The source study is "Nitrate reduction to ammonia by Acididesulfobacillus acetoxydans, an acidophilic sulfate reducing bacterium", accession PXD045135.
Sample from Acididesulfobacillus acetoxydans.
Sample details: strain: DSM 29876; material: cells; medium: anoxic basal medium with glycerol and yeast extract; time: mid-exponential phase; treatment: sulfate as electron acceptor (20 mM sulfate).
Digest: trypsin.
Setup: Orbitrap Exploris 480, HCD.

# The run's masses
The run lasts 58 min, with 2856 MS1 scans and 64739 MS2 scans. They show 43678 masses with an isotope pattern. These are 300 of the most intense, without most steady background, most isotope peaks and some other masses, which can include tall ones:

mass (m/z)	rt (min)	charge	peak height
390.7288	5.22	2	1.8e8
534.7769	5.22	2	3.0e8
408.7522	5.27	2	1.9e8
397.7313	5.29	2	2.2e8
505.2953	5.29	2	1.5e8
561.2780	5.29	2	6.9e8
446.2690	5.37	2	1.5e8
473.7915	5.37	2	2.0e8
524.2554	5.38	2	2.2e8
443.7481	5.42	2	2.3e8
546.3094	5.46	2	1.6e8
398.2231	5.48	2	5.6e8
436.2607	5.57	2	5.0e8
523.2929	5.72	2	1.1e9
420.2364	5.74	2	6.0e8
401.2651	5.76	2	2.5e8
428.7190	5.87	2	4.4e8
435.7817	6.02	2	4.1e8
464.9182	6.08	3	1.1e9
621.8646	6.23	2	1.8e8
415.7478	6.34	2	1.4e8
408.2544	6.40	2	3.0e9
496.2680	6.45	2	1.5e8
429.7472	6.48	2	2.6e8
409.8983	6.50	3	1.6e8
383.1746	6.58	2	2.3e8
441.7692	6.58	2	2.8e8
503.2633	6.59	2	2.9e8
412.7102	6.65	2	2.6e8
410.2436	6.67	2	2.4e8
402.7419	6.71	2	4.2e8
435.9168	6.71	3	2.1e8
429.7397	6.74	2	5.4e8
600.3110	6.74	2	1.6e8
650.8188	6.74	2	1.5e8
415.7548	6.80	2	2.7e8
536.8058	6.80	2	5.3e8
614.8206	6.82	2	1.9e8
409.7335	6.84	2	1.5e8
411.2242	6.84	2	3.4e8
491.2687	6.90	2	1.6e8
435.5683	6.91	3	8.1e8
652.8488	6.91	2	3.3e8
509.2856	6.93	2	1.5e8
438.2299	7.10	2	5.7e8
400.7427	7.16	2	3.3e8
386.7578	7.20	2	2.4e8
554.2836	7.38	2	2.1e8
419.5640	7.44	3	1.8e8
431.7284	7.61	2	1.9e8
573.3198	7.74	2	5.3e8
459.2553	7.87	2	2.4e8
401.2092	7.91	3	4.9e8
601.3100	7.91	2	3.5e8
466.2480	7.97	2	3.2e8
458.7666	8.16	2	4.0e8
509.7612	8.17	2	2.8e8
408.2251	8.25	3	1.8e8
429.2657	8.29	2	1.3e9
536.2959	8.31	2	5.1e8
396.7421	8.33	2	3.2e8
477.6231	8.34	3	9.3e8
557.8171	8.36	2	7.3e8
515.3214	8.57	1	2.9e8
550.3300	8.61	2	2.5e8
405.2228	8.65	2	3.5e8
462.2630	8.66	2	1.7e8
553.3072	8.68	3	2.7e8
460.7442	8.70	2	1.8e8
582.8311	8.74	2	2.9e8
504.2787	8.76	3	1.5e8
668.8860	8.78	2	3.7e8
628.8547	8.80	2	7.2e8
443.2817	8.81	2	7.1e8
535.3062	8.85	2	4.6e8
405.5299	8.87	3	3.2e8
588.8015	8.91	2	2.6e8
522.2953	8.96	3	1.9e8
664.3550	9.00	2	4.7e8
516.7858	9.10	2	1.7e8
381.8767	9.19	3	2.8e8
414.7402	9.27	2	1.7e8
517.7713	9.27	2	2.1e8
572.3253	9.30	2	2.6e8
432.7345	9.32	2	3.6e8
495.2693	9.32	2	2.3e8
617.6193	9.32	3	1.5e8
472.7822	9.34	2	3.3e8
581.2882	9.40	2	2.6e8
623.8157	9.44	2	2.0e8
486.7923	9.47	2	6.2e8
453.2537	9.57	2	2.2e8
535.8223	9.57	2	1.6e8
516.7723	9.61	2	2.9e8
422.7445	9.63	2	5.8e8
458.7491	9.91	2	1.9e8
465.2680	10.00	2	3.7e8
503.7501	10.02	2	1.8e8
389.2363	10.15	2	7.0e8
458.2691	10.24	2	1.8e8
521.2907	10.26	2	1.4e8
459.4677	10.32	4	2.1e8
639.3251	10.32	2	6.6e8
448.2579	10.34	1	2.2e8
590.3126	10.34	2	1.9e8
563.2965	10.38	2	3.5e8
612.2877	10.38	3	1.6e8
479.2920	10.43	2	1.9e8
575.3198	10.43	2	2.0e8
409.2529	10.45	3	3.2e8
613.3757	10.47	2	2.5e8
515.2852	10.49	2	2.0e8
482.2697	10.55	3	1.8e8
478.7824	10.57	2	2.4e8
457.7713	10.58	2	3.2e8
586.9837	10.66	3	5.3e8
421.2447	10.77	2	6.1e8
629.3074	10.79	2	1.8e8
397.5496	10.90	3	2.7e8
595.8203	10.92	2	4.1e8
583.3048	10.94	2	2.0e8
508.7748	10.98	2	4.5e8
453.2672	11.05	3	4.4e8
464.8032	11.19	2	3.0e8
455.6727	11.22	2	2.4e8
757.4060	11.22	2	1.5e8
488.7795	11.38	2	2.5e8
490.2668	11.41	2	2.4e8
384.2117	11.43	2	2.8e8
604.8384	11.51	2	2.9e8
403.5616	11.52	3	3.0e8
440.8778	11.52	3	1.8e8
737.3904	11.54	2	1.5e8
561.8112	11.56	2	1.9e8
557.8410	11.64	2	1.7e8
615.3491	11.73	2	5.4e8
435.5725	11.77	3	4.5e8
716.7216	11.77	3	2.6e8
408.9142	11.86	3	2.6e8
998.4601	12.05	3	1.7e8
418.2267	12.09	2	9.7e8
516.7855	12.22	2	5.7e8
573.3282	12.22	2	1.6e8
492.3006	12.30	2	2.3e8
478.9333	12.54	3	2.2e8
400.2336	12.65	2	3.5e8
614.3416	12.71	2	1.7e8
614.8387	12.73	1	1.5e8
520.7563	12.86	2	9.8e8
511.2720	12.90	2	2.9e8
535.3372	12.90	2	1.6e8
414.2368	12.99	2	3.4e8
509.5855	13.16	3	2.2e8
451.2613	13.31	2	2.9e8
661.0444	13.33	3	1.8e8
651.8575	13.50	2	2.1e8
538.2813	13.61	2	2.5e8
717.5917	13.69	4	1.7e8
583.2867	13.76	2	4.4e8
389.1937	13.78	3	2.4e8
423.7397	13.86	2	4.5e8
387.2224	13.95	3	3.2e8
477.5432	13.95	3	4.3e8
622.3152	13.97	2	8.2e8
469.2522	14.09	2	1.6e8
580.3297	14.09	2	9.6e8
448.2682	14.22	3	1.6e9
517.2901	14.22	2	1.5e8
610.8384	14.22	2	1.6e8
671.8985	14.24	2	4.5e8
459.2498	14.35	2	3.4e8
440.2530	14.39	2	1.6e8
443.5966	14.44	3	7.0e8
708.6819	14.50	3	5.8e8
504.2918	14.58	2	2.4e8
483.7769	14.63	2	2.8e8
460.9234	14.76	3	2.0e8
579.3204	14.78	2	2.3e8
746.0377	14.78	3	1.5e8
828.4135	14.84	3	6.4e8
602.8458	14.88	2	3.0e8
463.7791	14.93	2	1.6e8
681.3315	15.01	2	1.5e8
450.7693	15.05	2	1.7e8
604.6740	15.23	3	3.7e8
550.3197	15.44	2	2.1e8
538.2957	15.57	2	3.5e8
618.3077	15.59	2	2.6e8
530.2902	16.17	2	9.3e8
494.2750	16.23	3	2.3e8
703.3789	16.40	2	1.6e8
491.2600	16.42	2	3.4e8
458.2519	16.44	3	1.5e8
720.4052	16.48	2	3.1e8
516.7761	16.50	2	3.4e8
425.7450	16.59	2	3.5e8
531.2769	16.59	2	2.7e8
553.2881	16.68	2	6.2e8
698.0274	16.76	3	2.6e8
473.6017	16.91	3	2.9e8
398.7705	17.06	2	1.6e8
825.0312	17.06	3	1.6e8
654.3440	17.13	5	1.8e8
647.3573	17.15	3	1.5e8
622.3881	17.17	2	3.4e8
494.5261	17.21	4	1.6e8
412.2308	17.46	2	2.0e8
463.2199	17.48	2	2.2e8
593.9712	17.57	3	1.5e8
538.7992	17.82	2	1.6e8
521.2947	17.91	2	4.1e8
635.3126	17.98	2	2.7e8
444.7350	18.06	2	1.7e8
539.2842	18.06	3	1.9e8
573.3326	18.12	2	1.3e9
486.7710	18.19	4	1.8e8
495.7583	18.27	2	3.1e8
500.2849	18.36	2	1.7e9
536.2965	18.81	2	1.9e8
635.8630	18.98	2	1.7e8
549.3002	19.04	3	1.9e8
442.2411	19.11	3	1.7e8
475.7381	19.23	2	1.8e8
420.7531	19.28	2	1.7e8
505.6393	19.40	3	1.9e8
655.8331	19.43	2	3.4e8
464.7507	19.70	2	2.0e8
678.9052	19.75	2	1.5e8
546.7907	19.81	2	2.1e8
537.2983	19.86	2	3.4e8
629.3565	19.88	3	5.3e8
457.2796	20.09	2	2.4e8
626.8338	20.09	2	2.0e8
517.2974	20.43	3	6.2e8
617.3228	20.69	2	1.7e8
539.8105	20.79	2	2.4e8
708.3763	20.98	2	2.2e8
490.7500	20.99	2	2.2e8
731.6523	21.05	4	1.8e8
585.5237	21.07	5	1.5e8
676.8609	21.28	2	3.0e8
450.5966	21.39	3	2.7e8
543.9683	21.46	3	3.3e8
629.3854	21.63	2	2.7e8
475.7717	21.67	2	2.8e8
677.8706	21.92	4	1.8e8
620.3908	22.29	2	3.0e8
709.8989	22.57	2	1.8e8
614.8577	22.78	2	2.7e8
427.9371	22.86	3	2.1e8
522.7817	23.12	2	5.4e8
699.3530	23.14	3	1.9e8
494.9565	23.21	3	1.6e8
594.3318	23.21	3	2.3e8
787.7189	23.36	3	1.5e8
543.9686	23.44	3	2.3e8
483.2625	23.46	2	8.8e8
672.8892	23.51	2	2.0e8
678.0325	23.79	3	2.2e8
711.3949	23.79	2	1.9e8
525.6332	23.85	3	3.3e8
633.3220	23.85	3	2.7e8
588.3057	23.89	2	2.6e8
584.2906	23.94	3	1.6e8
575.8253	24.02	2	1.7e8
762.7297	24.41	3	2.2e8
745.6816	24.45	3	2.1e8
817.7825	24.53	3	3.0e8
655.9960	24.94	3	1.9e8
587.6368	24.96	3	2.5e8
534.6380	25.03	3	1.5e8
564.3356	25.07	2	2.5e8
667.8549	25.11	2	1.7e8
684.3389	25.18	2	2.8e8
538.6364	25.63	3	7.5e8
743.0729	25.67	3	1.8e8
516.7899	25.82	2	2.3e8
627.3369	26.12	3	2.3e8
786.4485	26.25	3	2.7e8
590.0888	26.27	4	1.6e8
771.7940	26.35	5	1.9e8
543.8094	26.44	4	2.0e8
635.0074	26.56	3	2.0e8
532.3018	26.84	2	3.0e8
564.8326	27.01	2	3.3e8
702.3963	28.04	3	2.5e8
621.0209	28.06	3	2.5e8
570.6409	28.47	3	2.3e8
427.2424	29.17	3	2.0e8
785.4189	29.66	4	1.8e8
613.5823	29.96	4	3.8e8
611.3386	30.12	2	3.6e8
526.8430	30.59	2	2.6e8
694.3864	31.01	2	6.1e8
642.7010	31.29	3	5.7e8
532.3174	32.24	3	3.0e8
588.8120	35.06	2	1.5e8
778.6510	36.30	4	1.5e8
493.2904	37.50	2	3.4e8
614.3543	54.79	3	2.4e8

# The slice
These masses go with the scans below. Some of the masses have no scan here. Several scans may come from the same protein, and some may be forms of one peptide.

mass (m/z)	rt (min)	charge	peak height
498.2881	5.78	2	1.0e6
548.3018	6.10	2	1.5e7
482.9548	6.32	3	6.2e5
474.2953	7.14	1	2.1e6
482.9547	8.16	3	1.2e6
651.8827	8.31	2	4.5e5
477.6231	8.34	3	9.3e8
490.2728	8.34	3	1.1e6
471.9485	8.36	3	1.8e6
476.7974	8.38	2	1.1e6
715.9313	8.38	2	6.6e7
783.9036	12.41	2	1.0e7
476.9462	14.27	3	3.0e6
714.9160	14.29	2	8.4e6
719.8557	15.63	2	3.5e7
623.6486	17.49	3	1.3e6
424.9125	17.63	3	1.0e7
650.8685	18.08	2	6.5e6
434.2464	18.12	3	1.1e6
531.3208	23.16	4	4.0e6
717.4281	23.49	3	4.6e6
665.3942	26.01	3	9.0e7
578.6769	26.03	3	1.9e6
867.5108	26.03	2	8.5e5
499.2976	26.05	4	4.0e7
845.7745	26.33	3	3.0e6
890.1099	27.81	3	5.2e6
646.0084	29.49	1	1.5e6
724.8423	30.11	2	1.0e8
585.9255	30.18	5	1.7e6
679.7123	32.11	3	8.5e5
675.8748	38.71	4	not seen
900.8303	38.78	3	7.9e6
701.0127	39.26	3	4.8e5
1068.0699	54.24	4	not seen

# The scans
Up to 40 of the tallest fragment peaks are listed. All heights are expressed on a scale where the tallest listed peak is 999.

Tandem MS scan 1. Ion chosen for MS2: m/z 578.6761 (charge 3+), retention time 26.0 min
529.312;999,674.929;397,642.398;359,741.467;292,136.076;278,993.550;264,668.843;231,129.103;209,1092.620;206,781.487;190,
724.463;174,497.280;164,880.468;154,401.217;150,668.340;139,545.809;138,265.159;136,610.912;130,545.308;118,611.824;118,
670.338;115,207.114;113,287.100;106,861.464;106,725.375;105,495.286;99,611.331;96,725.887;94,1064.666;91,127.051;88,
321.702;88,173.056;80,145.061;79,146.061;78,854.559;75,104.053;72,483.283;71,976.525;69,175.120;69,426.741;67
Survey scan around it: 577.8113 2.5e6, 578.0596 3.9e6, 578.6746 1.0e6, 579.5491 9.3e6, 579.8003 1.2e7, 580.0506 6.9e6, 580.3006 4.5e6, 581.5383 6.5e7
Leading candidate: GDNVQRPLLVLPERK, near certain
From: Dihydroprymidine dehydrogenase domain II, 4Fe-4S cluster (DEACI_4127, A0A8S0WRH5)
Peak labels:
529.312: y4
674.929: y11(2+)
642.398: y5
741.467: y6
993.550: b9
129.103: y1-H2O
1092.620: b10
781.487: y13(2+)
724.463: y12(2+)
497.280: b9(2+)
880.468: b8
265.159: y4(2+)
287.100: b3
321.702: y5(2+)
173.056: b2
145.061: a2
854.559: y7
976.525: b9-NH3

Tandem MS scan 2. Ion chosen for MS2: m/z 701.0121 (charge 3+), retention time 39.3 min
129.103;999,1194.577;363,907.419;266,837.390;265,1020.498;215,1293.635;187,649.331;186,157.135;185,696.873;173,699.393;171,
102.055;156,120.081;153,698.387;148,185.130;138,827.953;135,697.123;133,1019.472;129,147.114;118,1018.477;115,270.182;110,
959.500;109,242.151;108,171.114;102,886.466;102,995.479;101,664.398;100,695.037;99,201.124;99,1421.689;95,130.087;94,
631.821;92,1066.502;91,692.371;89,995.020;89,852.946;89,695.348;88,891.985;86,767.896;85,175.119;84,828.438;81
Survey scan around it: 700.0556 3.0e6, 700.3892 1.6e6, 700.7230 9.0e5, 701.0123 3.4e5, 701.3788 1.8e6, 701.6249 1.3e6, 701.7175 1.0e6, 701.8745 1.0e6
Leading candidate: unknown

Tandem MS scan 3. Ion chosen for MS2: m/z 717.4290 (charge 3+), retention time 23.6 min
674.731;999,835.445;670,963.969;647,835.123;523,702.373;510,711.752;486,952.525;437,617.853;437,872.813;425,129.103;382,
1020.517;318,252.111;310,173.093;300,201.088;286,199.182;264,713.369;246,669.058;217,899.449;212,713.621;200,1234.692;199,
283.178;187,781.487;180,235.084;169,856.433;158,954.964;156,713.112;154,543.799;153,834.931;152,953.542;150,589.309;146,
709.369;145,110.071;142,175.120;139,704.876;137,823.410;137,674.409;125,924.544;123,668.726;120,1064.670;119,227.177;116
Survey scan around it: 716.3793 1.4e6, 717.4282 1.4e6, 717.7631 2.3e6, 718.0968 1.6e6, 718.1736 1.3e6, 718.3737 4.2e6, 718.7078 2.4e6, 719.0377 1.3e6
Leading candidate: RFLGDNVQRPLLVLPERK, toss-up
From: Dihydroprymidine dehydrogenase domain II, 4Fe-4S cluster (DEACI_4127, A0A8S0WRH5), if the peptide is right
Peak labels:
711.752: precursor-NH3(3+)
129.103: y1-H2O
781.487: y13(2+)
543.799: b9(2+)
589.309: b5
924.544: b16(2+)
1064.670: y9

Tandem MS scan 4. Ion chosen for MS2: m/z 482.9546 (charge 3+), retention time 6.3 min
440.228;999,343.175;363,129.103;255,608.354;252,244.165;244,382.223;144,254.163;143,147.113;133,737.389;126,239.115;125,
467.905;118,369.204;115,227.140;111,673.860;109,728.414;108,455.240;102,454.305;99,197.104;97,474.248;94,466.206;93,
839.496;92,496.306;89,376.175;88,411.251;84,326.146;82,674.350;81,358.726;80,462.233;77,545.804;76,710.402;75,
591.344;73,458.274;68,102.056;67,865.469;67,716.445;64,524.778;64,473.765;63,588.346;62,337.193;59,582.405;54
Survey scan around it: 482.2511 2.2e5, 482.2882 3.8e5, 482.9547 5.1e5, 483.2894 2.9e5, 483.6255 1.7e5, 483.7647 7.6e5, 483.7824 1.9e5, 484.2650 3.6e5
Leading candidate: RPQP[+15.9949]LEQKPLPK, likely
From: Dihydroprymidine dehydrogenase domain II, 4Fe-4S cluster (DEACI_4127, A0A8S0WRH5), if the peptide is right
Peak labels:
129.103: y1-H2O
608.354: b5
244.165: y2
382.223: b3
254.163: b2
147.113: y1
737.389: b6
369.204: b6(2+)
227.140: y2-NH3
454.305: y4
839.496: y7
411.251: y7-H2O(2+)
545.804: b9(2+)
102.056: immonium E
865.469: b7
588.346: y10-H2O(2+)
582.405: y5

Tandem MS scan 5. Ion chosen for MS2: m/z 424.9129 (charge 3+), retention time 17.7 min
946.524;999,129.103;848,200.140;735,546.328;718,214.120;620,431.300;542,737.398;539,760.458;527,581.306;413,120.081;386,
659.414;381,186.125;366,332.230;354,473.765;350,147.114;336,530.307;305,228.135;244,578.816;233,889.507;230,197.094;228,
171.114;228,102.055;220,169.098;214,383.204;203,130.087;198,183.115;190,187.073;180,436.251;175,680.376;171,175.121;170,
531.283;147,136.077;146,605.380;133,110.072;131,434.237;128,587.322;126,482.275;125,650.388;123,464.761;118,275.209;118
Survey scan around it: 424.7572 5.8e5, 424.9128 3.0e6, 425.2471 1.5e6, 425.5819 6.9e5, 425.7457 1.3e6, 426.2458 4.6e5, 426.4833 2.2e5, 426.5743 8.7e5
Leading candidate: VNLGETLDVGKK, near certain
From: Dihydroprymidine dehydrogenase domain II, 4Fe-4S cluster (DEACI_4127, A0A8S0WRH5)
Peak labels:
946.524: y9
129.103: y1-H2O
200.140: int(NL-CO)
546.328: y5
214.120: b2
431.300: y4
760.458: y7
659.414: y6
186.125: a2
332.230: y3
473.765: y9(2+)
147.114: y1
530.307: y10(2+)
228.135: int(NL)
578.816: y11-NH3(2+)
889.507: y8
197.094: b2-NH3
102.055: immonium E
130.087: y1-NH3
187.073: int(GE)
436.251: y8-H2O(2+)
464.761: y9-H2O(2+)
275.209: y2
Looks chimeric with: IGVFTSAR (2+), giving b2 171.114, y1 175.121, y4 434.237, y5 581.306, y6 680.376, y7 737.398

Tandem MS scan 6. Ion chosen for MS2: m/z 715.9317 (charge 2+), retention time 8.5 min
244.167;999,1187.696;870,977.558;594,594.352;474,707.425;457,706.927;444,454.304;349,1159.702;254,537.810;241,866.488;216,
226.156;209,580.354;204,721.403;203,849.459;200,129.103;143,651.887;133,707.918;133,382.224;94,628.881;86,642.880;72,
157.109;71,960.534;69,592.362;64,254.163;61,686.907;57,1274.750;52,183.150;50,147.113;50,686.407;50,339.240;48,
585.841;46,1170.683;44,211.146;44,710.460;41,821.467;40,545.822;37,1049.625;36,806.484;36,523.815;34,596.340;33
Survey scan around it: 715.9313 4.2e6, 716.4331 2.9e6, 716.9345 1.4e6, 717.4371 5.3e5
Leading candidate: RPQPLEQKPLPK, near certain
From: Dihydroprymidine dehydrogenase domain II, 4Fe-4S cluster (DEACI_4127, A0A8S0WRH5)
Peak labels:
244.167: y2
1187.696: b10
977.558: b8
594.352: b10(2+)
707.425: precursor-NH3(2+)
706.927: precursor-H2O(2+)
454.304: y4
1159.702: a10
537.810: b9(2+)
226.156: y2-H2O
580.354: y10-H2O(2+)
721.403: b6
849.459: b7
129.103: y1-H2O
382.224: b3
628.881: y11-H2O(2+)
642.880: b11(2+)
960.534: b8-NH3
592.362: b5
254.163: b2
1274.750: y11
183.150: int(PL-CO)
147.113: y1
339.240: y3-H2O
585.841: b10-NH3(2+)
211.146: int(PL)
710.460: y6
821.467: a7
596.340: int(PLEQK)

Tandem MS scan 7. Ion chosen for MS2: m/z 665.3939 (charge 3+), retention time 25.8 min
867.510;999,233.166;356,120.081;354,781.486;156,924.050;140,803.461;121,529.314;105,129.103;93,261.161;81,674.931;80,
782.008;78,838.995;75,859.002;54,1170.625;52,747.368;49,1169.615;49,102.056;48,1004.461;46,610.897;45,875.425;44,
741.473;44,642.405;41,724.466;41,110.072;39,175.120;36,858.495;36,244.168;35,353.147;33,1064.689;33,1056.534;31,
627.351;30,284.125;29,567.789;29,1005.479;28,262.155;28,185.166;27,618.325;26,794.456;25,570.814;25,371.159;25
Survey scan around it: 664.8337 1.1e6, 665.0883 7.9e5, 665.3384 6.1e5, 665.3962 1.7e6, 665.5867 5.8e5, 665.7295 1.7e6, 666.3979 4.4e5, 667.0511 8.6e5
Compared with scan 1, the neutral mass is about 260.15 Da heavier. The two peak together, so the shorter may have broken off the longer in the ion source. Shared peaks include scan 1's y4, y5, y6, y11(2+), y12(2+) and y13(2+). Shifted by that mass, divided by the ion's charge: that scan's b9(2+) to 627.351 (b11(2+) here).
Leading candidate: FLGDNVQRPLLVLPERK, near certain
From: Dihydroprymidine dehydrogenase domain II, 4Fe-4S cluster (DEACI_4127, A0A8S0WRH5)
Peak labels:
867.510: y15(2+)
233.166: a2
120.081: immonium F
781.486: y13(2+)
924.050: y16(2+)
529.314: y4
129.103: y1-H2O
261.161: b2
674.931: y11(2+)
838.995: y14(2+)
859.002: y15-NH3(2+)
102.056: immonium E
610.897: y10(2+)
741.473: y6
642.405: y5
724.466: y12(2+)
858.495: y15-H2O(2+)
1064.689: y9
627.351: b11(2+)
570.814: b10(2+)

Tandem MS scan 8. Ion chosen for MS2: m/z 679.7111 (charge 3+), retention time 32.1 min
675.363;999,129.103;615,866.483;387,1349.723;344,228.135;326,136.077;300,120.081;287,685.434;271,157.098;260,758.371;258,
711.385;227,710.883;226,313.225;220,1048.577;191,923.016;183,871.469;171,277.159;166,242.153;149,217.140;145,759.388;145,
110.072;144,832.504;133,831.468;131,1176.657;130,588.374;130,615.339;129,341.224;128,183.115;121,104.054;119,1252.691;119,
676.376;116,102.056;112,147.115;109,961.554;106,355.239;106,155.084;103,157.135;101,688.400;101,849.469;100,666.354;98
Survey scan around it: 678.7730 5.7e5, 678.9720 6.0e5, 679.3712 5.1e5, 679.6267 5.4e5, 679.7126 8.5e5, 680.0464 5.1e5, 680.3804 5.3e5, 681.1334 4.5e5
Leading candidate: VGAILYAPGFSEFPAEKLK, near certain
From: Dihydroprymidine dehydrogenase domain II, 4Fe-4S cluster (DEACI_4127, A0A8S0WRH5)
Peak labels:
675.363: y12(2+)
129.103: a2
1349.723: y12
228.135: b3
136.077: immonium Y
120.081: immonium F
685.434: y6
157.098: b2
711.385: y13(2+) 13C
710.883: y13(2+)
313.225: a4
1048.577: y9
277.159: int(LY)
242.153: int(GAI)
832.504: y7
588.374: y5
341.224: b4
1252.691: y11
102.056: immonium E
147.115: y1
961.554: y8
355.239: int(GAIL)
155.084: int(PG)
688.400: b7
666.354: y12-H2O(2+)

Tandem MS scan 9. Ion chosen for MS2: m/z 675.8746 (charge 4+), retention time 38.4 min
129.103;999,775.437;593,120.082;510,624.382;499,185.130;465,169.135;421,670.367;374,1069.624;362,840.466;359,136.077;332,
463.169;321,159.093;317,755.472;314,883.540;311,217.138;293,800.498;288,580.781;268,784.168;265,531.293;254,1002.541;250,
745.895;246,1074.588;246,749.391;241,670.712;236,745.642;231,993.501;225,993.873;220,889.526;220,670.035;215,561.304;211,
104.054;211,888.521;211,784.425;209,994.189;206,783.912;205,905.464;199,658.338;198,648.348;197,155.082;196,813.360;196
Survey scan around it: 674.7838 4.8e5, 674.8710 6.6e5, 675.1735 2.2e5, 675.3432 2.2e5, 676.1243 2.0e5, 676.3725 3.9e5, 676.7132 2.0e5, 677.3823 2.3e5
Leading candidate: TKQGTIATDPVTLATSIPGVFAGGEIR, toss-up
From: Dihydroprymidine dehydrogenase domain II, 4Fe-4S cluster (DEACI_4127, A0A8S0WRH5), if the peptide is right
Peak labels:
120.082: immonium F
531.293: y5
1002.541: y10
749.391: y7
784.425: b8-NH3

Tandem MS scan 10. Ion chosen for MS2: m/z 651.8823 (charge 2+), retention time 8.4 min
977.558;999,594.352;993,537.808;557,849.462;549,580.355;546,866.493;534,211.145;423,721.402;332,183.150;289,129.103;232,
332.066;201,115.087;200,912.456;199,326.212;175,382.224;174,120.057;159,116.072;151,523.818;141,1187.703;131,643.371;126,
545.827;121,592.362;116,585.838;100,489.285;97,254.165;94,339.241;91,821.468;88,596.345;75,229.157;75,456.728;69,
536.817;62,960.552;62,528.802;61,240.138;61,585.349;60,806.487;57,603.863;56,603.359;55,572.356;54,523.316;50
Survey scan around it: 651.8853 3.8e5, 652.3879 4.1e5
Against scan 6, this peptide measures about 128.10 Da lighter. The peaks in common include scan 6's b3, b5, b6, b7, b8, b9(2+), b10 and b10(2+). Shifted by that mass: that scan's y2 to 116.072 (y1 here), y4 to 326.212 (y3 here).
Leading candidate: RPQPLEQKPLP, near certain
From: Dihydroprymidine dehydrogenase domain II, 4Fe-4S cluster (DEACI_4127, A0A8S0WRH5)
Peak labels:
977.558: b8
594.352: b10(2+)
537.808: b9(2+)
849.462: b7
211.145: y2-H2O
721.402: b6
326.212: y3
382.224: b3
116.072: y1
1187.703: b10
643.371: precursor-NH3(2+)
592.362: b5
585.838: b10-NH3(2+)
489.285: b8(2+)
254.165: b2
339.241: int(KPL)
821.468: a7
596.345: int(PLEQK)
229.157: y2
960.552: b8-NH3
528.802: b9-H2O(2+)
585.349: b10-H2O(2+)
806.487: y7-H2O

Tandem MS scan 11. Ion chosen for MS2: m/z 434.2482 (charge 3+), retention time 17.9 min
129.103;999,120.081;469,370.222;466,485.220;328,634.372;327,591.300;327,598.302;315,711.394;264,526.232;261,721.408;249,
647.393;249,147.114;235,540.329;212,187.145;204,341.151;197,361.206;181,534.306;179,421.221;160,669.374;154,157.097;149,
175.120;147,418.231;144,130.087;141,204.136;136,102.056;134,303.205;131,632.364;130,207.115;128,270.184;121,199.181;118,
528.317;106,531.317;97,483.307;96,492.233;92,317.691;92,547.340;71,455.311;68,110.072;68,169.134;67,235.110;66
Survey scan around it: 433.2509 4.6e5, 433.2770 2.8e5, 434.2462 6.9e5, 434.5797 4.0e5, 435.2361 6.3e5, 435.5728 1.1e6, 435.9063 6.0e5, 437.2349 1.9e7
Leading candidate: RVNLGETLDVGK, near certain
From: Dihydroprymidine dehydrogenase domain II, 4Fe-4S cluster (DEACI_4127, A0A8S0WRH5)
Peak labels:
129.103: y1-H2O
120.081: b2-NH3(2+)
370.222: b3
147.114: y1
540.329: b5
669.374: b6
418.231: y4
130.087: y1-NH3
204.136: y2
102.056: immonium E
303.205: y3
632.364: y6
531.317: y5
483.307: b4
455.311: a4

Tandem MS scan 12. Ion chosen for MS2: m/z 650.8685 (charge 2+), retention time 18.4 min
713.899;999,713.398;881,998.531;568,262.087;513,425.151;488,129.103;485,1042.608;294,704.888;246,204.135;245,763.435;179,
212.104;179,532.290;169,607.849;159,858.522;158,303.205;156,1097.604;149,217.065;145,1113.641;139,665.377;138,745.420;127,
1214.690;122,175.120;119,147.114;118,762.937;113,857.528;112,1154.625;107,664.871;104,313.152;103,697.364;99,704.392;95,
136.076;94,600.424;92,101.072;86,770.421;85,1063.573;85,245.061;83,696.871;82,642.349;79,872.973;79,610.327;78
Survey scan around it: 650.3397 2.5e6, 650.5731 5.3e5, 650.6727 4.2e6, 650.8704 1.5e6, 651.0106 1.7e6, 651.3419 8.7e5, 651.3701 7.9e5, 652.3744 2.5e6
Same neutral mass as scan 11, in a different charge state and at about the same time. The peaks in common include scan 11's y1, y2 and y3.
Leading candidate: RVNLGETLDVGK, very likely
From: Dihydroprymidine dehydrogenase domain II, 4Fe-4S cluster (DEACI_4127, A0A8S0WRH5)
Peak labels:
998.531: b9
129.103: y1-H2O
204.135: y2
303.205: y3
1097.604: b10
147.114: y1
1154.625: b11
770.421: b7

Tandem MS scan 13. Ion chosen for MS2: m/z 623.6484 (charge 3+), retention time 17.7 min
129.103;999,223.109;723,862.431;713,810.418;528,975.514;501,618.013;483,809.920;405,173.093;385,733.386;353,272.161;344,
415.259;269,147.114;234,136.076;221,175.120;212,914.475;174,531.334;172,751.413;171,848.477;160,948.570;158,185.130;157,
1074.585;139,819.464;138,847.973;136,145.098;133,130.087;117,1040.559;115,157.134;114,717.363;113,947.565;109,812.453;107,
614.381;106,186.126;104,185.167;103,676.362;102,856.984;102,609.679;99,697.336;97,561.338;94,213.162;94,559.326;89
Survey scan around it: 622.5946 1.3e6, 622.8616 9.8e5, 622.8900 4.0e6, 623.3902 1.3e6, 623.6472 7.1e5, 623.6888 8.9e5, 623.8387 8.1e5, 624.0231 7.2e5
Leading candidate: SYGKDFEKYYQNAKK, very likely
From: Dihydroprymidine dehydrogenase domain II, 4Fe-4S cluster (DEACI_4127, A0A8S0WRH5)
Peak labels:
129.103: y1-H2O
223.109: a2
810.418: y13(2+) 13C
809.920: y13(2+)
147.114: y1
136.076: immonium Y
914.475: y7
751.413: y6
130.087: y1-NH3
717.363: y11(2+)

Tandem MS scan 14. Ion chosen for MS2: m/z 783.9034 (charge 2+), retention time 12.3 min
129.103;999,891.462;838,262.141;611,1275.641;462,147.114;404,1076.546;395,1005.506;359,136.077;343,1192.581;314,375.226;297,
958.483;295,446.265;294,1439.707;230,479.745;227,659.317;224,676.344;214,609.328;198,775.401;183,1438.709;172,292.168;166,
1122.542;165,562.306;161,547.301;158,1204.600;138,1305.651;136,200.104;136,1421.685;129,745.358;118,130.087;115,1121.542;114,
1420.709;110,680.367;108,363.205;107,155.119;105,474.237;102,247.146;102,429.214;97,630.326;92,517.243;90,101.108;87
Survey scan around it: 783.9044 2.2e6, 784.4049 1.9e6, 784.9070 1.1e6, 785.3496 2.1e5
Leading candidate: KYAQANPNAYAIDK, near certain
From: Dihydroprymidine dehydrogenase domain II, 4Fe-4S cluster (DEACI_4127, A0A8S0WRH5)
Peak labels:
129.103: y1-H2O
891.462: y8
262.141: y2
1275.641: y12
147.114: y1
1076.546: y10
1005.506: y9
136.077: immonium Y
1192.581: b11
375.226: y3
958.483: b9
446.265: y4
1439.707: y13 13C
479.745: b9(2+)
659.317: b6-NH3
676.344: b6
609.328: y5
1438.709: y13
292.168: b2
562.306: b5
1204.600: y11
200.104: int(AQ)
1421.685: y13-NH3
130.087: y1-NH3
1121.542: b10
1420.709: b13
680.367: y6
363.205: b3
474.237: b4-NH3
630.326: int(PNAYAI)
517.243: int(PNAYA)
101.108: a1

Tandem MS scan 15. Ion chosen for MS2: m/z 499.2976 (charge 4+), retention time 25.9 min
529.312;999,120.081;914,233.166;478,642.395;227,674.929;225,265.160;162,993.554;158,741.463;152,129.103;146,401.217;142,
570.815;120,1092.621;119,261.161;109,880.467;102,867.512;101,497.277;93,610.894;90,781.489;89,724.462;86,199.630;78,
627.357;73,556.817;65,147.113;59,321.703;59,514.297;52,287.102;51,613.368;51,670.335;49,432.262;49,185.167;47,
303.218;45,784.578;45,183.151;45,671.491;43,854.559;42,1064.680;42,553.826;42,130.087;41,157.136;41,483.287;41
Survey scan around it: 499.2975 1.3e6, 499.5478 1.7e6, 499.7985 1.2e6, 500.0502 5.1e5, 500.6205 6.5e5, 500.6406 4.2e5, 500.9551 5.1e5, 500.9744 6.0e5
Same neutral mass as scan 7, in a different charge state and at about the same time. Recurring here: scan 7's y5, y6, y9, y10(2+), y11(2+), y12(2+), y13(2+) and y15(2+).
Leading candidate: FLGDNVQRPLLVLPERK, near certain
From: Dihydroprymidine dehydrogenase domain II, 4Fe-4S cluster (DEACI_4127, A0A8S0WRH5)
Peak labels:
529.312: y4
120.081: immonium F
233.166: a2
642.395: y5
674.929: y11(2+)
265.160: y4(2+)
741.463: y6
129.103: y1-H2O
570.815: b10(2+)
261.161: b2
867.512: y15(2+)
610.894: y10(2+)
781.489: y13(2+)
724.462: y12(2+)
627.357: b11(2+)
147.113: y1
321.703: y5(2+)
287.102: int(GDN)
432.262: y3
303.218: y2
854.559: y7
1064.680: y9
130.087: y1-NH3

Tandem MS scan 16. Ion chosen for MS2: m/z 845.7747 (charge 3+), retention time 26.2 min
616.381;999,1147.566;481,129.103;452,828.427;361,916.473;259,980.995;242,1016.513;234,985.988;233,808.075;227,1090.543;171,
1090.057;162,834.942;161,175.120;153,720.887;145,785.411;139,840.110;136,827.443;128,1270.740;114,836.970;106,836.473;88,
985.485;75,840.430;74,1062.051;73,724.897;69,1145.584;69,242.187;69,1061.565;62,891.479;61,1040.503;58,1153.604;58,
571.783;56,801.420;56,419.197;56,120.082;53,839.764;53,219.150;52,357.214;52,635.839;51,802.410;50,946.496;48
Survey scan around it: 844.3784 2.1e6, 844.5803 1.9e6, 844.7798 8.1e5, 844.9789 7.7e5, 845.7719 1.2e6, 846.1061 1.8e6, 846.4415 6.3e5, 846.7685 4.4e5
Leading candidate: IKDFAEYVEGLKPEEAQREAGR, near certain
From: Dihydroprymidine dehydrogenase domain II, 4Fe-4S cluster (DEACI_4127, A0A8S0WRH5)
Peak labels:
1147.566: y20(2+)
916.473: y8
980.995: y17(2+)
1016.513: y18(2+)
808.075: y21(3+)
1090.057: y19(2+)
834.942: y15(2+)
175.120: y1
720.887: y13(2+)
785.411: y14(2+)
840.110: precursor-NH3(3+)
242.187: b2
571.783: y10(2+)
801.420: b14-H2O(2+)
120.082: immonium F
839.764: precursor-H2O(3+)
357.214: b3
635.839: y11(2+)

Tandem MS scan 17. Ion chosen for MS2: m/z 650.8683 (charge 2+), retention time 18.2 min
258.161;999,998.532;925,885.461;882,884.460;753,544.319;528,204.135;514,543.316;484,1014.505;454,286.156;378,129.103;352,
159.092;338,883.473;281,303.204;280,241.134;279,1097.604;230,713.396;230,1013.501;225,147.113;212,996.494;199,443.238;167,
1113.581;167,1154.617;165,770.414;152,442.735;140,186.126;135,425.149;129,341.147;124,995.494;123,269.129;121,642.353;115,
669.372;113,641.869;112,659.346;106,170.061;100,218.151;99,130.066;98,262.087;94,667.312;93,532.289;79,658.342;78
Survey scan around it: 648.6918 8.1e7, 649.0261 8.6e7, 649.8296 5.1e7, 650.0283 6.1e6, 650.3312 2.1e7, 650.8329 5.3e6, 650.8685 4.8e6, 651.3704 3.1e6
The same precursor as scan 12 and at about the same time. Shared peaks include that scan's b7, b9, b10, b11, y1, y2 and y3.
Leading candidate: RVNLGETLDVGK, very likely
From: Dihydroprymidine dehydrogenase domain II, 4Fe-4S cluster (DEACI_4127, A0A8S0WRH5)
Peak labels:
998.532: b9
204.135: y2
129.103: y1-H2O
303.204: y3
1097.604: b10
147.113: y1
1154.617: b11
770.414: b7
186.126: y2-H2O
642.353: precursor-NH3(2+)
669.372: b6
641.869: precursor-H2O(2+)

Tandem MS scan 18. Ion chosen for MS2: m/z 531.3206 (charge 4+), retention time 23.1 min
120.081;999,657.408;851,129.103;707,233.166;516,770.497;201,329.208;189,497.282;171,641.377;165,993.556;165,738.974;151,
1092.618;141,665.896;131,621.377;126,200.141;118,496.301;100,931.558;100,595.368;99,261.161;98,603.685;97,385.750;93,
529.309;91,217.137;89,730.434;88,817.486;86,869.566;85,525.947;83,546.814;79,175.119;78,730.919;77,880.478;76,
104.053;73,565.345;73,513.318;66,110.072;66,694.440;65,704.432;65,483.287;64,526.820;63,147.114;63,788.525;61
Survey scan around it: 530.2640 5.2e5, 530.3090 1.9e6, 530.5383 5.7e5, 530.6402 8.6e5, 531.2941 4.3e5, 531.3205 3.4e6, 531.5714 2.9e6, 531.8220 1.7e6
Relative to scan 15, this peptide measures about 128.09 Da heavier. The peaks in common include scan 15's b2 and y1. Moved by the same mass, divided by the ion's charge: that scan's y4 to 657.408 (y5 here), y4(2+) to 329.208 (y5(2+) here), y5 to 770.497 (y6 here), y5(2+) to 385.750 (y6(2+) here), y6 to 869.566 (y7 here).
Leading candidate: FLGDNVQRPLLVLPERKK, very likely
From: Dihydroprymidine dehydrogenase domain II, 4Fe-4S cluster (DEACI_4127, A0A8S0WRH5)
Peak labels:
120.081: immonium F
657.408: y5
129.103: y1-H2O
233.166: a2
770.497: y6
329.208: y5(2+)
738.974: y12(2+)
621.377: y16(3+)
931.558: y16(2+)
261.161: b2
385.750: y6(2+)
869.566: y7
526.820: precursor-H2O(4+)
147.114: y1

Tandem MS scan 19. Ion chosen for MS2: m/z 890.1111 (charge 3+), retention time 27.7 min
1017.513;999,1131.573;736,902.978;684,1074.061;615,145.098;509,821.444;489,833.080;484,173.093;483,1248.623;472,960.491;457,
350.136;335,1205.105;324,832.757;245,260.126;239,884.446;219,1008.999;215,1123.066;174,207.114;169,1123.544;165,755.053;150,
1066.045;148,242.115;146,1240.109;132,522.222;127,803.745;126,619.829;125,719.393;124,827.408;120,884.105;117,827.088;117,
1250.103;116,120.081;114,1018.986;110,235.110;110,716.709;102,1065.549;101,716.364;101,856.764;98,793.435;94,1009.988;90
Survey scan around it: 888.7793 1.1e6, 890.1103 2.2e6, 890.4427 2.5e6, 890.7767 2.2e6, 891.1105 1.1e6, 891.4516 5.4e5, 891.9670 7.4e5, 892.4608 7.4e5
Leading candidate: TASFDLNDYGFAKTYGSSPIRTTR, very likely
From: Dihydroprymidine dehydrogenase domain II, 4Fe-4S cluster (DEACI_4127, A0A8S0WRH5)
Peak labels:
1017.513: y18(2+)
1131.573: y20(2+)
902.978: y16(2+)
1074.061: y19(2+)
145.098: a2
821.444: y15(2+)
173.093: b2
1248.623: y22(2+)
960.491: y17(2+)
350.136: int(SFD)
1205.105: y21(2+)
260.126: b3
884.446: precursor-NH3(3+)
1008.999: y18-NH3(2+)
1123.066: y20-NH3(2+)
207.114: int(SF-CO)
1066.045: y19-NH3(2+) 13C
242.115: b3-H2O
1240.109: y22-NH3(2+)
522.222: b5
619.829: y11(2+)
719.393: y13(2+)
884.105: precursor-H2O(3+)
120.081: immonium F
235.110: int(SF)
1065.549: y19-NH3(2+)

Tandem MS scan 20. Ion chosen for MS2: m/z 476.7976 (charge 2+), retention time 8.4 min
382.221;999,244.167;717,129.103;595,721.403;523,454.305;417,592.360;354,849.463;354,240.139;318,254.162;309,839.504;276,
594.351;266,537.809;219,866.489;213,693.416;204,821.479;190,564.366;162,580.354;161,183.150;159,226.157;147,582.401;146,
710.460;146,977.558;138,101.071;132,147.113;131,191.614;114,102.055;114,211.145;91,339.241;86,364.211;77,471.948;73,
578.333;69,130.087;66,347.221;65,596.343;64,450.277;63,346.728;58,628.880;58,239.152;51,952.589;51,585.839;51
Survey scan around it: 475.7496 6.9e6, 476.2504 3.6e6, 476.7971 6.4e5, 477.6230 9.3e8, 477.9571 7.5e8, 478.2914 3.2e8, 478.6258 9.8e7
Against scan 6, this peptide measures about 478.27 Da lighter. The two peak together, so the shorter may have broken off the longer in the ion source. Shared peaks include scan 6's y1, y2, y4 and y6.
Leading candidate: LEQKPLPK, near certain
From: Dihydroprymidine dehydrogenase domain II, 4Fe-4S cluster (DEACI_4127, A0A8S0WRH5)
Peak labels:
244.167: y2
129.103: y1-H2O
454.305: y4
839.504: y7
226.157: y2-H2O
582.401: y5
710.460: y6
101.071: immonium Q
147.113: y1
102.055: immonium E
339.241: y3-H2O
578.333: b5-H2O
130.087: y1-NH3
347.221: y6-NH3(2+)
596.343: b5
952.589: precursor

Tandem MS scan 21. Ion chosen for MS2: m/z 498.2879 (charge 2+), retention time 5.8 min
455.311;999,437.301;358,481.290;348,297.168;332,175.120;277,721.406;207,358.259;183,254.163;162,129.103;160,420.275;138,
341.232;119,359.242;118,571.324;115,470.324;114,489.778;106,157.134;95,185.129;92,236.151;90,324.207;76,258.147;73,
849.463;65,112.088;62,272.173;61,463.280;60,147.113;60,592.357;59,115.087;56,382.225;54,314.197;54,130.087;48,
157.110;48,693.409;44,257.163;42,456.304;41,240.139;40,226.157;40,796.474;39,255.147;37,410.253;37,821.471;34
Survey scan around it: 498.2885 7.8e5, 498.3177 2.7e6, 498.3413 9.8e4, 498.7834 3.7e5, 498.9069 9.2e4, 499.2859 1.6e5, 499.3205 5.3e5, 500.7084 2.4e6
Relative to scan 10, the neutral mass is about 307.19 Da lighter. The peaks in common include scan 10's b2, b3, b5, b6 and b7.
Leading candidate: RPQPLEQK, near certain
From: Dihydroprymidine dehydrogenase domain II, 4Fe-4S cluster (DEACI_4127, A0A8S0WRH5)
Peak labels:
721.406: b6
254.163: b2
129.103: y1-H2O
489.778: precursor-NH3(2+)
236.151: b2-H2O
258.147: y2-NH3
849.463: b7
112.088: immonium R-NH3
147.113: y1
592.357: b5
382.225: b3
130.087: y1-NH3
693.409: a6
257.163: y2-H2O
240.139: b4(2+)
821.471: y7-H2O

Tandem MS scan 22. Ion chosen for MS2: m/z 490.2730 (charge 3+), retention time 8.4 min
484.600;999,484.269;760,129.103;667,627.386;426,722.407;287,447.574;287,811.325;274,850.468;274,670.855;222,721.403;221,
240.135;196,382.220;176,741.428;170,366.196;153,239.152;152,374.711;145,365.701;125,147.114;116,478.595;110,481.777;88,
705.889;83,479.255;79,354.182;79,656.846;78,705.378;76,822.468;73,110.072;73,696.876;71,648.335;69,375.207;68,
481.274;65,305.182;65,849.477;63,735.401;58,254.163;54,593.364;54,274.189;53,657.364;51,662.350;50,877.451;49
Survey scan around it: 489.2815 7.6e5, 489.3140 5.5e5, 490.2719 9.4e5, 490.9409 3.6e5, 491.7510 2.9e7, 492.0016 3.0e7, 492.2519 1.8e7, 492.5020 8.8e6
Leading candidate: no reliable match

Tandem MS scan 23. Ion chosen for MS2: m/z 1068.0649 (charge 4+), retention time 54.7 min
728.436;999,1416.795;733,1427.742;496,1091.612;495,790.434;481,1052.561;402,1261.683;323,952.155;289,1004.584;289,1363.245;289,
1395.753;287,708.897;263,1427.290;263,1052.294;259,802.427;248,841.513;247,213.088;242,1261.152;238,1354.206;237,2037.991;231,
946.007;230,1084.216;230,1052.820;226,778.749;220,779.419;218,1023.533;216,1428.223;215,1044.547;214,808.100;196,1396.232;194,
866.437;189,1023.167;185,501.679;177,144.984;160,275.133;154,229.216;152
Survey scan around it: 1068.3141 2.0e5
Leading candidate: RRPEPKPNSEQFIPVDM[+15.9949]VITAVGQM[+15.9949]PDLSYLPLTLER, very likely
From: Dihydroprymidine dehydrogenase domain II, 4Fe-4S cluster (DEACI_4127, A0A8S0WRH5)
Peak labels:
728.436: y6
1416.795: y12
1091.612: y9
790.434: b13(2+)
1004.584: y8
708.897: y12(2+)
841.513: y7
213.088: int(PD)
1261.152: b22(2+)
2037.991: b17
946.007: b16(2+)
808.100: b21(3+)
866.437: y15-NH3(2+)

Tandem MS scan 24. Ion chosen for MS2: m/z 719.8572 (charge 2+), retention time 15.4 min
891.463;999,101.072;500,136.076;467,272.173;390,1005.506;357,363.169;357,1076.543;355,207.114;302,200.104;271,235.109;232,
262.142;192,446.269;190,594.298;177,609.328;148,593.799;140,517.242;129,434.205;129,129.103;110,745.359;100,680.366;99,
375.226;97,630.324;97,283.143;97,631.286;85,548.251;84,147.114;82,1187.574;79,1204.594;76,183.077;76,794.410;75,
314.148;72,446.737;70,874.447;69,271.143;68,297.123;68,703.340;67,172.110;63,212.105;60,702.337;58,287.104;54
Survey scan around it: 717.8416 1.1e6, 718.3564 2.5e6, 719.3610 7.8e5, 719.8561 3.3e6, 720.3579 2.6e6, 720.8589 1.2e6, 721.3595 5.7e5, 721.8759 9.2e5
Relative to scan 14, this peptide measures about 128.09 Da lighter. The peaks in common include that scan's y2, y3, y5, y6, y8, y9, y10 and y11. Moved by the same mass: that scan's b3 to 235.109 (b2 here), b5 to 434.205 (b4 here), b6 to 548.251 (b5 here).
Leading candidate: YAQANPNAYAIDK, near certain
From: Dihydroprymidine dehydrogenase domain II, 4Fe-4S cluster (DEACI_4127, A0A8S0WRH5)
Peak labels:
891.463: y8
101.072: immonium Q
136.076: immonium Y
1005.506: y9
363.169: b3
1076.543: y10
207.114: a2
200.104: int(AQ)
235.109: b2
262.142: y2
594.298: y11-NH3(2+)
609.328: y5
593.799: y11-H2O(2+)
517.242: int(PNAYA)
434.205: b4
129.103: y1-H2O
680.366: y6
375.226: y3
630.324: int(PNAYAI)
283.143: int(ANP)
548.251: b5
147.114: y1
1187.574: y11-NH3
1204.594: y11
794.410: y7
314.148: int(QAN)
271.143: int(AQA)
172.110: int(AQ-CO)
212.105: int(NP)

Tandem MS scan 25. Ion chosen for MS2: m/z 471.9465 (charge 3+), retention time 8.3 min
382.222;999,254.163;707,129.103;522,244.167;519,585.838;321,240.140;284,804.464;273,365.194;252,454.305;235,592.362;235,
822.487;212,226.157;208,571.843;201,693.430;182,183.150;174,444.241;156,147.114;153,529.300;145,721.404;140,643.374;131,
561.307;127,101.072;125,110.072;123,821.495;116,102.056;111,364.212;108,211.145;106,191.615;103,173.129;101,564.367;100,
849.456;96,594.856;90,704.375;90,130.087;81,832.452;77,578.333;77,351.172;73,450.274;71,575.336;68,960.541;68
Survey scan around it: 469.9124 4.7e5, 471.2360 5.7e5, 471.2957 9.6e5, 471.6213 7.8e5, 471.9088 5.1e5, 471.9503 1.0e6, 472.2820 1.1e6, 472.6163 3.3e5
Against scan 6, this peptide measures about 17.03 Da lighter. Recurring here: scan 6's b2, b3, b5, b6, y1, y2 and y4. Moved by the same mass, divided by the ion's charge: scan 6's b8 to 960.541, b9(2+) to 529.300, b10(2+) to 585.838, y6 to 693.430.
Leading candidate: RPQPLEQ[-17.0265]KPLPK, likely
From: Dihydroprymidine dehydrogenase domain II, 4Fe-4S cluster (DEACI_4127, A0A8S0WRH5), if the peptide is right
Peak labels:
382.222: b3
254.163: b2
129.103: y1-H2O
244.167: y2
585.838: b10(2+)
240.140: b4(2+)
804.464: y7-H2O
365.194: b3-NH3
454.305: y4
592.362: b5
226.157: y2-H2O
693.430: y6
183.150: int(PL-CO)
147.114: y1
529.300: b9(2+)
721.404: b6
101.072: immonium Q
102.056: immonium E
364.212: b3-H2O
211.145: int(PL)
191.615: b3(2+)
564.367: a5
704.375: b6-NH3
130.087: y1-NH3
450.274: int(Q[-17.0265]KPL)
575.336: b5-NH3
960.541: b8

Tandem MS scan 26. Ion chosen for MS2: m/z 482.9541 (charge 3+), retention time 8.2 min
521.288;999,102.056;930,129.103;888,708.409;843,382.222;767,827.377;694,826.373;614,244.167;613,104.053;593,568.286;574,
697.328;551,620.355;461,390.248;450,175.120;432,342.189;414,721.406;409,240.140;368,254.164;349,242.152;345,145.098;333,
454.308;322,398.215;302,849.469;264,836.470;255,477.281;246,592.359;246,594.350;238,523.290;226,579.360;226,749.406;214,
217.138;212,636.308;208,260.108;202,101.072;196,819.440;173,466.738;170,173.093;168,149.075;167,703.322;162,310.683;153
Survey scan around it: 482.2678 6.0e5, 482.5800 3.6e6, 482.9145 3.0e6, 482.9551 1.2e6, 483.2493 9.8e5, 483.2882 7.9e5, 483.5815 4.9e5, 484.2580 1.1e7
Leading candidate: unidentified

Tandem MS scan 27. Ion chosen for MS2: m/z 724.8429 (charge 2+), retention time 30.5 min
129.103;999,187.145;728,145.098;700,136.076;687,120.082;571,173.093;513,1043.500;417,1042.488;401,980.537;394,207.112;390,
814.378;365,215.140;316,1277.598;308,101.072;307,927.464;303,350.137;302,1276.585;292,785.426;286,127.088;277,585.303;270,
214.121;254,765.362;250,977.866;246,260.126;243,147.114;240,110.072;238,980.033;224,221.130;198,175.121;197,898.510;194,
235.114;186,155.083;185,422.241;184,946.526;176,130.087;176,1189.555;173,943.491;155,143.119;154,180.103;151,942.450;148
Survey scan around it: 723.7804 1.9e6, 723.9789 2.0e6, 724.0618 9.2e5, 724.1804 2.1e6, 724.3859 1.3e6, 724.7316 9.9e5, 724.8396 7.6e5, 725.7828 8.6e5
Leading candidate: TASFDLNDYGFAK, near certain
From: Dihydroprymidine dehydrogenase domain II, 4Fe-4S cluster (DEACI_4127, A0A8S0WRH5)
Peak labels:
129.103: y1-H2O
145.098: a2
136.076: immonium Y
120.082: immonium F
173.093: b2
1043.500: y9 13C
1042.488: y9
814.378: y7
1277.598: y11 13C
927.464: y8
350.137: int(SFD)
1276.585: y11
585.303: y5
260.126: b3
147.114: y1
155.083: b2-H2O
422.241: y4
130.087: y1-NH3
1189.555: y10

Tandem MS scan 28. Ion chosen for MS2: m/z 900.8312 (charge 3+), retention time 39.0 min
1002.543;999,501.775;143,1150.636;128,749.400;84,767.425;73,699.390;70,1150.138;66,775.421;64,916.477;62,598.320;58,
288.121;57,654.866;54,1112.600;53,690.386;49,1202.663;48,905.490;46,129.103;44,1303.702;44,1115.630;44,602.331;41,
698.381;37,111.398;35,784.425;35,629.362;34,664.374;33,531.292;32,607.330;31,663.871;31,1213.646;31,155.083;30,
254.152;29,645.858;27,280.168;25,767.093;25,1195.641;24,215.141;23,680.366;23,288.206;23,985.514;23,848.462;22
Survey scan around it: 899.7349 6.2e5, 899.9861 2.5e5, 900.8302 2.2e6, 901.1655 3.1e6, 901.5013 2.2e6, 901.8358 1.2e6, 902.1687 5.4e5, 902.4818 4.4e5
Leading candidate: TKQGTIATDPVTLATSIPGVFAGGEIR, near certain
From: Dihydroprymidine dehydrogenase domain II, 4Fe-4S cluster (DEACI_4127, A0A8S0WRH5)
Peak labels:
1002.543: y10
501.775: y10(2+)
749.400: y7
699.390: b14(2+)
916.477: b9
598.320: b12-H2O(2+)
288.121: int(ATD)
654.866: b13-H2O(2+)
1112.600: b11
690.386: b14-H2O(2+)
1202.663: y12
905.490: y9
1303.702: y13
1115.630: y11
602.331: y6
784.425: b8-NH3
629.362: b6
664.374: b13(2+) 13C
531.292: y5
607.330: b12(2+)
663.871: b13(2+)
1213.646: b12
155.083: int(PG)
254.152: int(PGV)
1195.641: b12-H2O
215.141: int(TI)
288.206: y2
985.514: y10-NH3
848.462: y8

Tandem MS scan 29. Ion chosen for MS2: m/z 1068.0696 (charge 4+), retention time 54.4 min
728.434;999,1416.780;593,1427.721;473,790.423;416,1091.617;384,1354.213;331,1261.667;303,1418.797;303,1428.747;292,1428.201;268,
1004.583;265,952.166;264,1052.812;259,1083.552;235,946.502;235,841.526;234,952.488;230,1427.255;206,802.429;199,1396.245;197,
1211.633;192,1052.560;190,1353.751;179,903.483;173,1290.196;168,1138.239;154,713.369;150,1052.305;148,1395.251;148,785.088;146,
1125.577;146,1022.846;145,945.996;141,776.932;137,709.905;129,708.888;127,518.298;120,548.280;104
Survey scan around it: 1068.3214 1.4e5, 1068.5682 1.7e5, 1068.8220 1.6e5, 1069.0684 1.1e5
Same precursor as scan 23 and at about the same time. The peaks in common include scan 23's b13(2+), b16(2+), y6, y7, y8, y9, y12 and y12(2+).
Leading candidate: RRPEPKPNSEQFIPVDM[+15.9949]VITAVGQM[+15.9949]PDLSYLPLTLER, very likely
From: Dihydroprymidine dehydrogenase domain II, 4Fe-4S cluster (DEACI_4127, A0A8S0WRH5)
Peak labels:
728.434: y6
1416.780: y12
790.423: b13(2+)
1091.617: y9
1004.583: y8
946.502: b16(2+) 13C
841.526: y7
1211.633: b21(2+)
1125.577: b19(2+)
945.996: b16(2+)
708.888: y12(2+)
518.298: y4

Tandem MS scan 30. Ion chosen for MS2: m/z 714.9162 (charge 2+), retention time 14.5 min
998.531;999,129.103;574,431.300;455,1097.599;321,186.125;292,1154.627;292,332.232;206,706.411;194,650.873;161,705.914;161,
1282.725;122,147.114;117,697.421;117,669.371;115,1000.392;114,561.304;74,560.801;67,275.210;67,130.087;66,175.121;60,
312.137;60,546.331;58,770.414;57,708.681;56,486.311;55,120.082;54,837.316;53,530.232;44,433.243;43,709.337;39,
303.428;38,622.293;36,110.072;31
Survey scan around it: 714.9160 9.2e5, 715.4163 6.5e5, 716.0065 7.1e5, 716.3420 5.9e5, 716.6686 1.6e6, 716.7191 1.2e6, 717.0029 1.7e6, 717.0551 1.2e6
Relative to scan 11, this peptide measures about 128.10 Da heavier. The peaks in common include that scan's b6 and y1. Shifted by that mass: scan 11's y2 to 332.232 (y3 here), y3 to 431.300 (y4 here), y4 to 546.331 (y5 here).
Leading candidate: RVNLGETLDVGKK, near certain
From: Dihydroprymidine dehydrogenase domain II, 4Fe-4S cluster (DEACI_4127, A0A8S0WRH5)
Peak labels:
998.531: b9
129.103: y1-H2O
431.300: y4
1097.599: b10
186.125: int(GK)
1154.627: b11
332.232: y3
706.411: precursor-NH3(2+)
705.914: precursor-H2O(2+)
1282.725: b12
147.114: y1
669.371: b6
275.210: y2
130.087: y1-NH3
546.331: y5
770.414: b7

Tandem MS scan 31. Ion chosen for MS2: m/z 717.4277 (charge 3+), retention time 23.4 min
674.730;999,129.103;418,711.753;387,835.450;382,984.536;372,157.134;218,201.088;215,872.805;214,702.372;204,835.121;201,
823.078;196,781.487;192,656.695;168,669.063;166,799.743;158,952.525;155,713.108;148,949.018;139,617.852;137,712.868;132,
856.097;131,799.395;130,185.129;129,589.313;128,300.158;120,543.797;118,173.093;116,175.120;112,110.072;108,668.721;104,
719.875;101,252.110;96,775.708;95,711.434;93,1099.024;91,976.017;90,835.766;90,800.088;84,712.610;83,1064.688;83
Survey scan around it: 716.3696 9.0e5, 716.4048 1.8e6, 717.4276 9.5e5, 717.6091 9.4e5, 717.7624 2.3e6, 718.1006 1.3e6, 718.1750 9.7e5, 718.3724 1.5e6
Leading candidate: RFLGDNVQRPLLVLPERK, toss-up
From: Dihydroprymidine dehydrogenase domain II, 4Fe-4S cluster (DEACI_4127, A0A8S0WRH5), if the peptide is right
Peak labels:
129.103: y1-H2O
711.753: precursor-NH3(3+)
781.487: y13(2+)
589.313: b5
543.797: b9(2+)
711.434: precursor-H2O(3+)
1064.688: y9

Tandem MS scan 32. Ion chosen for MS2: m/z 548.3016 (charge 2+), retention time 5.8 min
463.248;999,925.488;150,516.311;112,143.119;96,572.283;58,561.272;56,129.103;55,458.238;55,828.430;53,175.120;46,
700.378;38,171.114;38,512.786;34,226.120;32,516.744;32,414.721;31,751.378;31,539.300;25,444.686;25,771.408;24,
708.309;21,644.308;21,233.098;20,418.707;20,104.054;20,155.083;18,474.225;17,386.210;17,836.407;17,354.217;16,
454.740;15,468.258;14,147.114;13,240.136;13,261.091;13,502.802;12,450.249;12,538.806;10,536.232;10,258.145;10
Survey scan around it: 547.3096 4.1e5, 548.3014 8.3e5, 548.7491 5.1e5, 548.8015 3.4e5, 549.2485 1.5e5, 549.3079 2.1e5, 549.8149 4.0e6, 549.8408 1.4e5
Leading candidate: AVPGAKNPADR, near certain
From: Dihydroprymidine dehydrogenase domain II, 4Fe-4S cluster (DEACI_4127, A0A8S0WRH5)
Peak labels:
463.248: y9(2+)
925.488: y9
143.119: a2
572.283: y5
458.238: y4
828.430: y8
175.120: y1
700.378: y6
171.114: b2
512.786: y10(2+)
226.120: int(PGA)
414.721: y8(2+)
539.300: precursor-H2O(2+)
771.408: y7
155.083: int(PG)
386.210: y7(2+)
354.217: int(PGAK)
454.740: y9-NH3(2+)
468.258: int(PGAKN)

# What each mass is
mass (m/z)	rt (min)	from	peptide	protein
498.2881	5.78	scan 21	RPQPLEQK	Dihydroprymidine dehydrogenase domain II, 4Fe-4S cluster (A0A8S0WRH5)
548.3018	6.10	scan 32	AVPGAKNPADR	Dihydroprymidine dehydrogenase domain II, 4Fe-4S cluster (A0A8S0WRH5)
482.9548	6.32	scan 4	RPQP[+15.9949]LEQKPLPK (uncertain)	Dihydroprymidine dehydrogenase domain II, 4Fe-4S cluster (A0A8S0WRH5), if the peptide is right
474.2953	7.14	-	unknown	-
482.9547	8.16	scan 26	unknown	-
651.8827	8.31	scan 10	RPQPLEQKPLP	Dihydroprymidine dehydrogenase domain II, 4Fe-4S cluster (A0A8S0WRH5)
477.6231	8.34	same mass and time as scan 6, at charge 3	RPQPLEQKPLPK	Dihydroprymidine dehydrogenase domain II, 4Fe-4S cluster (A0A8S0WRH5)
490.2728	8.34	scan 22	unknown	-
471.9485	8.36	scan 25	RPQPLEQ[-17.0265]KPLPK (uncertain)	Dihydroprymidine dehydrogenase domain II, 4Fe-4S cluster (A0A8S0WRH5), if the peptide is right
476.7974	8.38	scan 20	LEQKPLPK	Dihydroprymidine dehydrogenase domain II, 4Fe-4S cluster (A0A8S0WRH5)
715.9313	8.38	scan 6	RPQPLEQKPLPK	Dihydroprymidine dehydrogenase domain II, 4Fe-4S cluster (A0A8S0WRH5)
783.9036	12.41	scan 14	KYAQANPNAYAIDK	Dihydroprymidine dehydrogenase domain II, 4Fe-4S cluster (A0A8S0WRH5)
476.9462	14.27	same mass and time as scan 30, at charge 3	RVNLGETLDVGKK	Dihydroprymidine dehydrogenase domain II, 4Fe-4S cluster (A0A8S0WRH5)
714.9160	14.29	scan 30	RVNLGETLDVGKK	Dihydroprymidine dehydrogenase domain II, 4Fe-4S cluster (A0A8S0WRH5)
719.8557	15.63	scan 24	YAQANPNAYAIDK	Dihydroprymidine dehydrogenase domain II, 4Fe-4S cluster (A0A8S0WRH5)
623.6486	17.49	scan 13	SYGKDFEKYYQNAKK	Dihydroprymidine dehydrogenase domain II, 4Fe-4S cluster (A0A8S0WRH5)
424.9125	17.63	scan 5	VNLGETLDVGKK	Dihydroprymidine dehydrogenase domain II, 4Fe-4S cluster (A0A8S0WRH5)
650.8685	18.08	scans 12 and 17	RVNLGETLDVGK	Dihydroprymidine dehydrogenase domain II, 4Fe-4S cluster (A0A8S0WRH5)
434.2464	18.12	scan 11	RVNLGETLDVGK	Dihydroprymidine dehydrogenase domain II, 4Fe-4S cluster (A0A8S0WRH5)
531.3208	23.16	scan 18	FLGDNVQRPLLVLPERKK	Dihydroprymidine dehydrogenase domain II, 4Fe-4S cluster (A0A8S0WRH5)
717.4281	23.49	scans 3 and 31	RFLGDNVQRPLLVLPERK (uncertain)	Dihydroprymidine dehydrogenase domain II, 4Fe-4S cluster (A0A8S0WRH5), if the peptide is right
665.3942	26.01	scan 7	FLGDNVQRPLLVLPERK	Dihydroprymidine dehydrogenase domain II, 4Fe-4S cluster (A0A8S0WRH5)
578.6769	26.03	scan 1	GDNVQRPLLVLPERK	Dihydroprymidine dehydrogenase domain II, 4Fe-4S cluster (A0A8S0WRH5)
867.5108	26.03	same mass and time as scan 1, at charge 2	GDNVQRPLLVLPERK	Dihydroprymidine dehydrogenase domain II, 4Fe-4S cluster (A0A8S0WRH5)
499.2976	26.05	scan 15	FLGDNVQRPLLVLPERK	Dihydroprymidine dehydrogenase domain II, 4Fe-4S cluster (A0A8S0WRH5)
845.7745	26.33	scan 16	IKDFAEYVEGLKPEEAQREAGR	Dihydroprymidine dehydrogenase domain II, 4Fe-4S cluster (A0A8S0WRH5)
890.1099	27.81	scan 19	TASFDLNDYGFAKTYGSSPIRTTR	Dihydroprymidine dehydrogenase domain II, 4Fe-4S cluster (A0A8S0WRH5)
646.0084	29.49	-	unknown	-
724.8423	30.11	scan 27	TASFDLNDYGFAK	Dihydroprymidine dehydrogenase domain II, 4Fe-4S cluster (A0A8S0WRH5)
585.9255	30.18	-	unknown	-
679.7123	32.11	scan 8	VGAILYAPGFSEFPAEKLK	Dihydroprymidine dehydrogenase domain II, 4Fe-4S cluster (A0A8S0WRH5)
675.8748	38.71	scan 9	TKQGTIATDPVTLATSIPGVFAGGEIR (uncertain)	Dihydroprymidine dehydrogenase domain II, 4Fe-4S cluster (A0A8S0WRH5), if the peptide is right
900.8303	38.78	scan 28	TKQGTIATDPVTLATSIPGVFAGGEIR	Dihydroprymidine dehydrogenase domain II, 4Fe-4S cluster (A0A8S0WRH5)
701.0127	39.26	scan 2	unknown	-
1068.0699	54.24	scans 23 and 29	RRPEPKPNSEQFIPVDM[+15.9949]VITAVGQM[+15.9949]PDLSYLPLTLER	Dihydroprymidine dehydrogenase domain II, 4Fe-4S cluster (A0A8S0WRH5)

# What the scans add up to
- Scans 1, 5, 6, 7, 8, 10, 11, 12, 13, 14, 15, 16, 17, 18, 19, 20, 21, 23, 24, 27, 28, 29, 30 and 32: 20 peptides of Dihydroprymidine dehydrogenase domain II, 4Fe-4S cluster (DEACI_4127, A0A8S0WRH5). These scans cover residues 145-158, 232-249, 370-382, 470-533, 569-580, 588-620, 655-673, 767-781 and 840-863 of its 1471 residues. Scans 3, 4, 9, 25 and 31 may belong here too.